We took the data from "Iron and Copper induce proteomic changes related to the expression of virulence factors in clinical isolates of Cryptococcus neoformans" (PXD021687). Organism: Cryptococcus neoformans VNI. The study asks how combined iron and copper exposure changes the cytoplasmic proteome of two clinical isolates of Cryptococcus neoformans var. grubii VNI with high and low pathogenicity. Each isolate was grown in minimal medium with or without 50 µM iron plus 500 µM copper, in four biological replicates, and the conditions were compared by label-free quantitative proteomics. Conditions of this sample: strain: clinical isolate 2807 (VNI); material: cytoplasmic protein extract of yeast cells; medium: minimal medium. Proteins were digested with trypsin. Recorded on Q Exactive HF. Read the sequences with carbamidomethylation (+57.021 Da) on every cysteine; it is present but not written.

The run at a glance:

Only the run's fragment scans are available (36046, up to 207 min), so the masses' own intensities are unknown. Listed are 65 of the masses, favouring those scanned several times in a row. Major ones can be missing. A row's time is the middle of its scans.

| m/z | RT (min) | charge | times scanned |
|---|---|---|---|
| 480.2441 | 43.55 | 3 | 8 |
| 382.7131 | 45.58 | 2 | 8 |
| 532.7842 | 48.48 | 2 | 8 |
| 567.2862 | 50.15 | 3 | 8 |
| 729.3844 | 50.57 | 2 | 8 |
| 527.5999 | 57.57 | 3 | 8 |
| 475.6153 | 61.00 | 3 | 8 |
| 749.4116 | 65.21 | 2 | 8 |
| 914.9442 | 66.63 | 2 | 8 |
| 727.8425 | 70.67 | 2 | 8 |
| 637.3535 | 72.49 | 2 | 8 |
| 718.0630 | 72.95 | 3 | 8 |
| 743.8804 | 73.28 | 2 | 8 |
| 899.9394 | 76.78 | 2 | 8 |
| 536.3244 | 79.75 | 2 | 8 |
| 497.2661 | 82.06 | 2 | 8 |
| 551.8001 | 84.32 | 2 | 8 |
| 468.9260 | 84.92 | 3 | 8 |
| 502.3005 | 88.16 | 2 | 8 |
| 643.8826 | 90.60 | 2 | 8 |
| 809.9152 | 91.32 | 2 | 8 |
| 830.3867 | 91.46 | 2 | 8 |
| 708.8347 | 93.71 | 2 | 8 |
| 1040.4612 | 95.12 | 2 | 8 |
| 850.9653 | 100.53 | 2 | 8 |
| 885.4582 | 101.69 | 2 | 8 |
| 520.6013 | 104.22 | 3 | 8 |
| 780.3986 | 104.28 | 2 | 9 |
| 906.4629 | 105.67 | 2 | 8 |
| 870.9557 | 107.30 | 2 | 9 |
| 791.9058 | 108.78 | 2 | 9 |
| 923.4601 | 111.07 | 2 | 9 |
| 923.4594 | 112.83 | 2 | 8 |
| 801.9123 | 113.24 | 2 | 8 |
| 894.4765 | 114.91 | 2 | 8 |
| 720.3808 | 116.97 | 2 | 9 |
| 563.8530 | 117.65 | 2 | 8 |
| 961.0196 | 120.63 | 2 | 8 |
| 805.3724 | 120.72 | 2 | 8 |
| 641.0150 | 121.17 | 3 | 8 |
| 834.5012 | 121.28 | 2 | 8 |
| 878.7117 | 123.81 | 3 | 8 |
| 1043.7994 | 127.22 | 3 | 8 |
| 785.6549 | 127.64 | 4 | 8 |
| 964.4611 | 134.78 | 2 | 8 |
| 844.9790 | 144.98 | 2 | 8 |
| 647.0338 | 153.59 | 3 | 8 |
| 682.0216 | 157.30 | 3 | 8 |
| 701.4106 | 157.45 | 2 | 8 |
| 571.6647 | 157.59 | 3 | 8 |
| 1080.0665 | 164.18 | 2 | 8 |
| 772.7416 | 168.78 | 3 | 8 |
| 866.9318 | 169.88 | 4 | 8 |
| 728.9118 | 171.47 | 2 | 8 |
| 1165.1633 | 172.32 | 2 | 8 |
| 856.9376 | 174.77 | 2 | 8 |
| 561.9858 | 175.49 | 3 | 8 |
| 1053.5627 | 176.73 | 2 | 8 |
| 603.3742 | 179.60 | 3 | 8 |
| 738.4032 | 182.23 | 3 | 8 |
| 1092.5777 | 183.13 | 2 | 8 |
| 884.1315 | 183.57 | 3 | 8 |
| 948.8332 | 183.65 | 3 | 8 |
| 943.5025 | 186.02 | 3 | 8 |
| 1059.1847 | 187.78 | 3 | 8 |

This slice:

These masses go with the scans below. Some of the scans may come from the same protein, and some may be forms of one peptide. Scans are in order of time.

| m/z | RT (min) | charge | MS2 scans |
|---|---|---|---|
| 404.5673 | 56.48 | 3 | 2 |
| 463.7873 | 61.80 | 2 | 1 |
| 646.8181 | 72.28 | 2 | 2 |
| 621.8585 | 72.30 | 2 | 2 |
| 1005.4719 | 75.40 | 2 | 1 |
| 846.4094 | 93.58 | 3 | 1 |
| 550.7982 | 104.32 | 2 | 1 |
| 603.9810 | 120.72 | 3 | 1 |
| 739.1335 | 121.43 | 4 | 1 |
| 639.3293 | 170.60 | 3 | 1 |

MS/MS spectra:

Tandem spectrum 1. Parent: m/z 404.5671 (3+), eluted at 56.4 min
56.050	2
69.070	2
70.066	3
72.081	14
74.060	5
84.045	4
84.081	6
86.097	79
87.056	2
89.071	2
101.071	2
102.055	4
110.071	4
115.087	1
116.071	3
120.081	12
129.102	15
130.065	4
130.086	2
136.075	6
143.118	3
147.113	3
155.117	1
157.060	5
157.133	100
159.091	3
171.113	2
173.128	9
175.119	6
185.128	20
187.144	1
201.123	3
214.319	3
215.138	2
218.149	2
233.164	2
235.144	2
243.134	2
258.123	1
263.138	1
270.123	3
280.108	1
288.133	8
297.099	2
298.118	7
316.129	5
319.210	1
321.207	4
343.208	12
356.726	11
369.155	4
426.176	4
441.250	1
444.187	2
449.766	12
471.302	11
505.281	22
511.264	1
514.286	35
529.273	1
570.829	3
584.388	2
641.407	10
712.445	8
Identified fragments: 175.12 is y1 +R; 343.21 is y3 +PA; 471.30 is y4 +K; 584.39 is y5 +I; 641.41 is y6 +G; 321.21 is y6(2+); 712.45 is y7 +A; 356.73 is y7(2+); 449.77 is y8(2+) +W; 514.29 is y9(2+) +E; 570.83 is y10(2+) +I; 185.13 is b2 +AI; 441.25 is y8-17(2+); 505.28 is y9-18(2+); 157.13 is a2; 143.12 is internal GI-28; 171.11 is internal GI; 215.14 is internal IE-28; 243.13 is internal IE; 258.12 is internal WA; 288.13 is internal EW-28; 298.12 is internal EW-18; 316.13 is internal EW; 444.19 is internal EWAG; 70.07 is immonium P; 84.05 is immonium E-18; 84.08 is immonium K-17; 86.10 is immonium L/I; 102.06 is immonium E; 159.09 is immonium W
Rank 1: AIEWAGIKPAR, probability 99%

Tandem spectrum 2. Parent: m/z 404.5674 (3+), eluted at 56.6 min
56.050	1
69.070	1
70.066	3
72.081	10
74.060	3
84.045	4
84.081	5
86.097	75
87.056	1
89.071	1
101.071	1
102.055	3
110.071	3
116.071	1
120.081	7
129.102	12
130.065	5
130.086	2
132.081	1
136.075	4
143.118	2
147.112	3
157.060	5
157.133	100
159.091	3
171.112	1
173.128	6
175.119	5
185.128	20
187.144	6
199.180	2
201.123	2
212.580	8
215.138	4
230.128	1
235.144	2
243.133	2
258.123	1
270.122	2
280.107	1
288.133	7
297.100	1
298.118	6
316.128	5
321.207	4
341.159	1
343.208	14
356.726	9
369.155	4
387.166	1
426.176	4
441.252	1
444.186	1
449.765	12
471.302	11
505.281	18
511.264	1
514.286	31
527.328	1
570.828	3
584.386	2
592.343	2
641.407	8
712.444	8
The same precursor as scan 1 and at about the same time. Shared peaks include that scan's y5, y6, y6(2+), y7, y7(2+), y8(2+), y9(2+) and y10(2+).
Identified fragments: 175.12 is y1 +R; 343.21 is y3 +PA; 471.30 is y4 +K; 584.39 is y5 +I; 641.41 is y6 +G; 321.21 is y6(2+); 712.44 is y7 +A; 356.73 is y7(2+); 449.77 is y8(2+) +W; 514.29 is y9(2+) +E; 570.83 is y10(2+) +I; 185.13 is b2 +AI; 441.25 is y8-17(2+); 505.28 is y9-18(2+); 157.13 is a2; 143.12 is internal GI-28; 171.11 is internal GI; 215.14 is internal IE-28; 230.13 is internal WA-28; 243.13 is internal IE; 258.12 is internal WA; 288.13 is internal EW-28; 298.12 is internal EW-18; 316.13 is internal EW; 369.16 is internal EWA-18; 387.17 is internal EWA; 444.19 is internal EWAG; 70.07 is immonium P; 84.05 is immonium E-18; 84.08 is immonium K-17; 86.10 is immonium L/I; 102.06 is immonium E; 159.09 is immonium W
Rank 1: AIEWAGIKPAR, probability 99%

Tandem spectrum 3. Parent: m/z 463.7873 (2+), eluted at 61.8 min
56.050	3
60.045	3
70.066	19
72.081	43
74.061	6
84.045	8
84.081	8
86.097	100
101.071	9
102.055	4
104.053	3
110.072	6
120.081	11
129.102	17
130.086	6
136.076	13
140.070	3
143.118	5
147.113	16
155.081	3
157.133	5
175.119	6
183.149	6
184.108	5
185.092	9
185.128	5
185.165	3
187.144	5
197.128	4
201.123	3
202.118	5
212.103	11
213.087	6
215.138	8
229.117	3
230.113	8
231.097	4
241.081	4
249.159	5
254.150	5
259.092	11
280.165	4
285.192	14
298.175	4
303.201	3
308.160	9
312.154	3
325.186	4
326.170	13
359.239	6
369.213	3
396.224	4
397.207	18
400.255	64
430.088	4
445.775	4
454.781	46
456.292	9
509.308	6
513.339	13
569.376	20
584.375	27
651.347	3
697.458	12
Identified fragments: 147.11 is y1 +K; 303.20 is y3 +GV; 400.26 is y4 +P; 513.34 is y5 +I; 584.38 is y6 +A; 697.46 is y7 +I; 230.11 is b2 +QT; 129.10 is y1-18; 130.09 is y1-17; 285.19 is y3-18; 212.10 is b2-18; 213.09 is b2-17; 325.19 is b3-18; 326.17 is b3-17; 396.22 is b4-18; 397.21 is b4-17; 509.31 is b5-18; 101.07 is a1; 202.12 is a2; 454.78 is precursor-18(2+); 155.08 is internal PG; 157.13 is internal IA-28; 185.13 is internal IA; 187.14 is internal TI-28; 197.13 is internal TI-18; 215.14 is internal TI; 254.15 is internal PGV; 70.07 is immonium P; 72.08 is immonium V; 74.06 is immonium T; 84.05 is immonium Q-17; 84.08 is immonium K-17; 86.10 is immonium L/I
Rank 1: QTIAIPGVK, probability 99%

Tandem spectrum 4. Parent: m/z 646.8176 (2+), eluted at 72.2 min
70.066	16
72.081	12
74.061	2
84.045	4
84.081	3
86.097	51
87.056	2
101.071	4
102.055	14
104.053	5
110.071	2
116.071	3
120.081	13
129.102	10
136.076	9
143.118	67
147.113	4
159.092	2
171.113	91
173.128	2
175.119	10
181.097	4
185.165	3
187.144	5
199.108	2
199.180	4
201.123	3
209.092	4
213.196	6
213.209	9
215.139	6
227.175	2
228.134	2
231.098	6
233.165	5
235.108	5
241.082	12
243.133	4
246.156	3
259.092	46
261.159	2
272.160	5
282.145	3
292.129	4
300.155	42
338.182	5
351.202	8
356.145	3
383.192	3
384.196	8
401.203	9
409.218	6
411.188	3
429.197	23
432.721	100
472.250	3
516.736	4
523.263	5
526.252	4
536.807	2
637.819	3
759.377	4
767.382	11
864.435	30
Identified fragments: 175.12 is y1 +R; 338.18 is y2 +Y; 409.22 is y3 +A; 523.26 is y4 +N; 767.38 is y6 +PF; 384.20 is y6(2+); 864.44 is y7 +P; 432.72 is y7(2+); 171.11 is b2 +GL; 300.16 is b3 +E; 429.20 is b4 +E; 526.25 is b5 +P; 282.15 is b3-18; 411.19 is b4-18; 143.12 is a2; 272.16 is a3; 401.20 is a4; 215.14 is internal LE-28; 231.10 is internal EE-28; 235.11 is internal AY; 241.08 is internal EE-18; 243.13 is internal LE; 259.09 is internal EE; 356.15 is internal EEP; 70.07 is immonium P; 84.05 is immonium E-18; 86.10 is immonium L/I; 87.06 is immonium N; 102.06 is immonium E; 120.08 is immonium F; 136.08 is immonium Y
Rank 1: GLEEPPFNAYR, probability 99%

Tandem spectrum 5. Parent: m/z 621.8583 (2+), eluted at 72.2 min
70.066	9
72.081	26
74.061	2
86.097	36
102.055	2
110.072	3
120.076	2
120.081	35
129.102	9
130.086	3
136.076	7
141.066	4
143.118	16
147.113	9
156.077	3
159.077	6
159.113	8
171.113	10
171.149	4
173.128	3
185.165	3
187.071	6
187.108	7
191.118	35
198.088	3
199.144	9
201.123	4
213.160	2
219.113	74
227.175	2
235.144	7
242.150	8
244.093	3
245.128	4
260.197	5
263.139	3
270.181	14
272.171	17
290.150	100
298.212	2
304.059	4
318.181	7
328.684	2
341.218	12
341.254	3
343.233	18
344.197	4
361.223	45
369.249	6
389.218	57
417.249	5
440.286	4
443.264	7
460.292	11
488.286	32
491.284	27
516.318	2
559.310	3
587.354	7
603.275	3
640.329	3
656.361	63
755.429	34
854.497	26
Identified fragments: 147.11 is y1 +K; 343.23 is y3 +PV; 559.31 is y5 +SE; 656.36 is y6 +P; 328.68 is y6(2+); 755.43 is y7 +V; 854.50 is y8 +V; 219.11 is b2 +FA; 290.15 is b3 +A; 389.22 is b4 +V; 488.29 is b5 +V; 587.35 is b6 +V; 129.10 is y1-18; 130.09 is y1-17; 191.12 is a2; 361.22 is a4; 460.29 is a5; 143.12 is internal AV-28; 171.11 is internal AV; 171.15 is internal VV-28; 199.14 is internal VV; 242.15 is internal AAV; 270.18 is internal AVV; 298.21 is internal VVV; 341.22 is internal AAVV; 369.25 is internal AVVV; 70.07 is immonium P; 72.08 is immonium V; 102.06 is immonium E; 120.08 is immonium F
Rank 1: FAAVVVPSEPVK, probability 99%

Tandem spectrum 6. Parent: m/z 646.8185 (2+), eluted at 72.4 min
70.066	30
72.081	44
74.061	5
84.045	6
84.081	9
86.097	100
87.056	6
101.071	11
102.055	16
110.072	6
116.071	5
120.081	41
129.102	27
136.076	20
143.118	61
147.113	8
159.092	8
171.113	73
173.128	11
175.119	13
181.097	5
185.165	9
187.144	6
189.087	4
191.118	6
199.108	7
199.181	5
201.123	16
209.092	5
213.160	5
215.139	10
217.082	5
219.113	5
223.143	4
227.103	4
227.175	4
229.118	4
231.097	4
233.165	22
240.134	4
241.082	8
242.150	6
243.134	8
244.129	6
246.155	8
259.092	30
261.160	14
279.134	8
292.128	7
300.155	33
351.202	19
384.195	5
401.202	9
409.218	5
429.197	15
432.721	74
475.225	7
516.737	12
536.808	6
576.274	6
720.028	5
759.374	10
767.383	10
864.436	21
Same precursor as scan 4 and at about the same time. Shared peaks include that scan's b3, b4, y1, y3, y6, y6(2+), y7 and y7(2+).
Identified fragments: 175.12 is y1 +R; 409.22 is y3 +AY; 767.38 is y6 +PFN; 384.20 is y6(2+); 864.44 is y7 +P; 432.72 is y7(2+); 171.11 is b2 +GL; 300.16 is b3 +E; 429.20 is b4 +E; 143.12 is a2; 401.20 is a4; 199.11 is internal EP-28; 209.09 is internal EP-18; 215.14 is internal LE-28; 227.10 is internal EP; 231.10 is internal EE-28; 241.08 is internal EE-18; 243.13 is internal LE; 259.09 is internal EE; 70.07 is immonium P; 84.05 is immonium E-18; 86.10 is immonium L/I; 87.06 is immonium N; 102.06 is immonium E; 120.08 is immonium F; 136.08 is immonium Y
Rank 1: GLEEPPFNAYR, probability 99%

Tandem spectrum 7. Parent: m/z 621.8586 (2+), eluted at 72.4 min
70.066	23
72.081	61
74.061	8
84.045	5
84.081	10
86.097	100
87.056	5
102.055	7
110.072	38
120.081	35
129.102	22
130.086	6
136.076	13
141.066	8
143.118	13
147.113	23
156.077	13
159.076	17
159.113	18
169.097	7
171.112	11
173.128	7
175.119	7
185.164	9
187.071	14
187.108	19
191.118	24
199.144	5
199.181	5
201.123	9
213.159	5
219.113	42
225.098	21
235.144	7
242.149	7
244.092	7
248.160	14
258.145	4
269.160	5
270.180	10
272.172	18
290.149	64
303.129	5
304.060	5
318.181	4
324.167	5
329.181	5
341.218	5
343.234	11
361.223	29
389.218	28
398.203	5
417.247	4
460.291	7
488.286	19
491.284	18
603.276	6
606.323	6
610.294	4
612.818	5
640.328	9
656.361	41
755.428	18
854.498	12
Same precursor as scan 5 and at about the same time. The peaks in common include scan 5's b3, b4, b5, y1, y3, y6, y7 and y8.
Identified fragments: 147.11 is y1 +K; 343.23 is y3 +PV; 656.36 is y6 +PSE; 755.43 is y7 +V; 854.50 is y8 +V; 219.11 is b2 +FA; 290.15 is b3 +A; 389.22 is b4 +V; 488.29 is b5 +V; 129.10 is y1-18; 130.09 is y1-17; 191.12 is a2; 361.22 is a4; 460.29 is a5; 143.12 is internal AV-28; 171.11 is internal AV; 199.14 is internal VV; 242.15 is internal AAV; 270.18 is internal AVV; 341.22 is internal AAVV; 70.07 is immonium P; 72.08 is immonium V; 84.05 is immonium E-18; 84.08 is immonium K-17; 102.06 is immonium E; 120.08 is immonium F
Rank 1: FAAVVVPSEPVK, probability 99%

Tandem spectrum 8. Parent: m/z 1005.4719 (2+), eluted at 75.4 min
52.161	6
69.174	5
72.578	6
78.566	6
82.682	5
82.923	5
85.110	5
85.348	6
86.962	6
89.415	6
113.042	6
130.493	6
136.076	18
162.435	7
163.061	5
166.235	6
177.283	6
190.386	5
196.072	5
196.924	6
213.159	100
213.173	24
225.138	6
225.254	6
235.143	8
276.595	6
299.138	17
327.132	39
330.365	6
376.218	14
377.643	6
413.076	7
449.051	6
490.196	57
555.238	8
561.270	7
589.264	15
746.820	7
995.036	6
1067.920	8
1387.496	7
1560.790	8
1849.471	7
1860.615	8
Identified fragments: 376.22 is y3 +TQK; 327.13 is b2 +YY; 490.20 is b3 +Y; 589.26 is b4 +V; 299.14 is a2; 561.27 is a4; 136.08 is immonium Y
Rank 1: YYYVTDSSTPSLDAATQK, probability 60%

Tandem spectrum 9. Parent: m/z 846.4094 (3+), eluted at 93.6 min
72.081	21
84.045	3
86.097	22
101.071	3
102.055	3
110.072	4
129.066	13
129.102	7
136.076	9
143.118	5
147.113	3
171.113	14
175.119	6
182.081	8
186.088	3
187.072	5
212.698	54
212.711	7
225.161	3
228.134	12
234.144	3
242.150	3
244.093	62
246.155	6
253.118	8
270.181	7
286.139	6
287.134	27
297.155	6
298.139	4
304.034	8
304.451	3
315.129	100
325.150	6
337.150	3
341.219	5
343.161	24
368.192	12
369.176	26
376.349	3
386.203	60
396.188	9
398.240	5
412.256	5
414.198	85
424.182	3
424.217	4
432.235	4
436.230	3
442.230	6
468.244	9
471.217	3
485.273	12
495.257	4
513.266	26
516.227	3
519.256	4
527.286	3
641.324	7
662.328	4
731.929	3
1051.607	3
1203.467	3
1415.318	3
Identified fragments: 175.12 is y1 +R; 246.16 is y2 +A; 432.24 is y3 +W; 662.33 is y5 +TE; 129.07 is b2 +AG; 244.09 is b3 +D; 315.13 is b4 +A; 414.20 is b5 +V; 513.27 is b6 +V; 641.32 is b7 +Q; 396.19 is b5-18; 495.26 is b6-18; 101.07 is a2; 287.13 is a4; 386.20 is a5; 485.27 is a6; 143.12 is internal AV-28; 171.11 is internal AV; 186.09 is internal AN; 187.07 is internal DA; 228.13 is internal VQ; 242.15 is internal QI; 270.18 is internal AVV; 286.14 is internal DAV; 341.22 is internal VQI; 343.16 is internal GDAV; 398.24 is internal AVVQ; 412.26 is internal VQIA; 436.23 is internal ANIH; 72.08 is immonium V; 84.05 is immonium E-18; 86.10 is immonium L/I; 102.06 is immonium E; 110.07 is immonium H
Rank 1: AGDAVVQIANIHGWNNNTTEWAR, probability 90%

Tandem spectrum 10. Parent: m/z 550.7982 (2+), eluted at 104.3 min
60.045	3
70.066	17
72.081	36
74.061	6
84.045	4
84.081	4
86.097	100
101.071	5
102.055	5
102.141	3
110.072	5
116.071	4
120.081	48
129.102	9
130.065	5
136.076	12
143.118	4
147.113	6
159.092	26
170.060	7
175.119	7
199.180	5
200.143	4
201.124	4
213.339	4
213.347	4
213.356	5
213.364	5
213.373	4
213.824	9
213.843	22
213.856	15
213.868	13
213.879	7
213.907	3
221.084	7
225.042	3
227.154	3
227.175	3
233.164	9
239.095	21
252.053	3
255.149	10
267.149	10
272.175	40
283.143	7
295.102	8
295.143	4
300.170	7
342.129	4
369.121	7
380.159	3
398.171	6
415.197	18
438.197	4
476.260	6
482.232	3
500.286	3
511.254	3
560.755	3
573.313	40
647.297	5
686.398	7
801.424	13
Identified fragments: 175.12 is y1 +R; 476.26 is y4 +PGF; 573.31 is y5 +P; 686.40 is y6 +L; 801.42 is y7 +D; 300.17 is b2 +WL; 415.20 is b3 +D; 272.18 is a2; 70.07 is immonium P; 86.10 is immonium L/I; 120.08 is immonium F; 159.09 is immonium W
Rank 1: WLDLPPGFR, probability 99%

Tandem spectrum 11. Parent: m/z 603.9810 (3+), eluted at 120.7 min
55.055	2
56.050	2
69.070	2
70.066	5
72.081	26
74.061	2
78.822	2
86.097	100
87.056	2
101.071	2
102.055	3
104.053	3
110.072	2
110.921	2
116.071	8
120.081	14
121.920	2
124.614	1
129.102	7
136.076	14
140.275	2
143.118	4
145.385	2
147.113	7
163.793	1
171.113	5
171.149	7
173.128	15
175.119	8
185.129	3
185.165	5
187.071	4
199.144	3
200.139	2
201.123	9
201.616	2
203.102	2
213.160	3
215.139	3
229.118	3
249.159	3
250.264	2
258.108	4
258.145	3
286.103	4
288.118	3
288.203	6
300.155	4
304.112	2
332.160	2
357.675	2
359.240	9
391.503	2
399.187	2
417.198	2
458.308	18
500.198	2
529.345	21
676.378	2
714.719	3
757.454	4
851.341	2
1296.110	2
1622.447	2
Identified fragments: none
Rank 1: unknown

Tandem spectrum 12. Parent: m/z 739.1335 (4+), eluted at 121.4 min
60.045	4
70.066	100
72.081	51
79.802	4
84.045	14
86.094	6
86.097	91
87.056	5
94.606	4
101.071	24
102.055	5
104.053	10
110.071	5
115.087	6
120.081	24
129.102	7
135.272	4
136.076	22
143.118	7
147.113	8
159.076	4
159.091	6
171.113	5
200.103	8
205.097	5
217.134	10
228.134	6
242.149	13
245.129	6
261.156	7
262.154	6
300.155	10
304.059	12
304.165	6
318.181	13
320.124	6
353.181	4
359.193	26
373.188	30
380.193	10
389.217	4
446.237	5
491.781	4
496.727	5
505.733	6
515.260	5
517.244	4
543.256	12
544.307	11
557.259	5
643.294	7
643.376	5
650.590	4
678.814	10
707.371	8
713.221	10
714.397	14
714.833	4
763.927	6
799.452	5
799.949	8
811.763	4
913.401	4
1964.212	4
Identified fragments: 147.11 is y1 +K; 359.19 is y3 +PD; 544.31 is y5 +GK; 643.38 is y6 +V; 491.78 is y9(2+) +PEL; 714.40 is y13(2+); 763.93 is y14(2+) +V; 799.45 is y15(2+) +A; 380.19 is b3 +EIH; 543.26 is b4 +Y; 913.40 is b8; 505.73 is b9(2+) +P; 643.29 is b11(2+) +FQ; 678.81 is b12(2+) +A; 129.10 is y1-18; 496.73 is b9-18(2+); 102.06 is a1; 515.26 is a4; 143.12 is internal AV-28; 171.11 is internal AV; 200.10 is internal QA; 205.10 is internal GF; 217.13 is internal PF-28; 228.13 is internal AVG; 242.15 is internal LQ; 245.13 is internal PF; 304.17 is internal VGF; 318.18 is internal GFL; 373.19 is internal PFQ; 389.22 is internal FLQ; 446.24 is internal GFLQ; 60.05 is immonium S; 70.07 is immonium P; 72.08 is immonium V; 84.05 is immonium E-18; 86.10 is immonium L/I; 101.07 is immonium Q; 110.07 is immonium H; 120.08 is immonium F; 136.08 is immonium Y; 799.95 is y15(2+) isotope
Rank 1: EIHYPADSPFQAAVGFLQPELVGKPDK, probability 99%

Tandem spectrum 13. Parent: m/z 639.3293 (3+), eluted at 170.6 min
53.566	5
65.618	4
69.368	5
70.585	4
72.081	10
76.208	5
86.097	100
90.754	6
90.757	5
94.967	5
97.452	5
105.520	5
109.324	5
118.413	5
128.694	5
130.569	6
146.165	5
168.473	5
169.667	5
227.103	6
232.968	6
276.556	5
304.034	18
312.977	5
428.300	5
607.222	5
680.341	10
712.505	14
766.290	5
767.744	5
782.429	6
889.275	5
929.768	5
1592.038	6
Identified fragments: none
Rank 1: not identified

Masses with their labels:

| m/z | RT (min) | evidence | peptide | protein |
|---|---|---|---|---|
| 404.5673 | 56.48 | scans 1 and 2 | AIEWAGIKPAR | Cupin 2 conserved barrel domain-containing protein (J9VLP1) |
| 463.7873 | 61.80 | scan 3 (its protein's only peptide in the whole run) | QTIAIPGVK | Succinyl-CoA:3-ketoacid-coenzyme A transferase (J9VLH1) (rests on one peptide) |
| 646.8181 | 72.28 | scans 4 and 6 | GLEEPPFNAYR | Cupin 2 conserved barrel domain-containing protein (J9VLP1) |
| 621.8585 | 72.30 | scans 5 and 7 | FAAVVVPSEPVK | Cupin 2 conserved barrel domain-containing protein (J9VLP1) |
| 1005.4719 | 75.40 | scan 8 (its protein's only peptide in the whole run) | YYYVTDSSTPSLDAATQK (uncertain) | Calcium-transporting ATPase 1 (J9VRU4), if the peptide is right (rests on one peptide) |
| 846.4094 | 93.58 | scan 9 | AGDAVVQIANIHGWNNNTTEWAR | Cupin 2 conserved barrel domain-containing protein (J9VLP1) |
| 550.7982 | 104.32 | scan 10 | WLDLPPGFR | Cupin 2 conserved barrel domain-containing protein (J9VLP1) |
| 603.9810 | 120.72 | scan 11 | unlabelled | - |
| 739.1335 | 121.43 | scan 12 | EIHYPADSPFQAAVGFLQPELVGKPDK | Cupin 2 conserved barrel domain-containing protein (J9VLP1) |
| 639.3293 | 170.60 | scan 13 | unlabelled | - |

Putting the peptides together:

- Scans 1, 2, 4, 5, 6, 7, 9, 10 and 12: 6 peptides of Cupin 2 conserved barrel domain-containing protein (CNAG_03999, J9VLP1). These scans cover residues 26-63, 74-82, 115-149 and 154-164 of its 167 residues.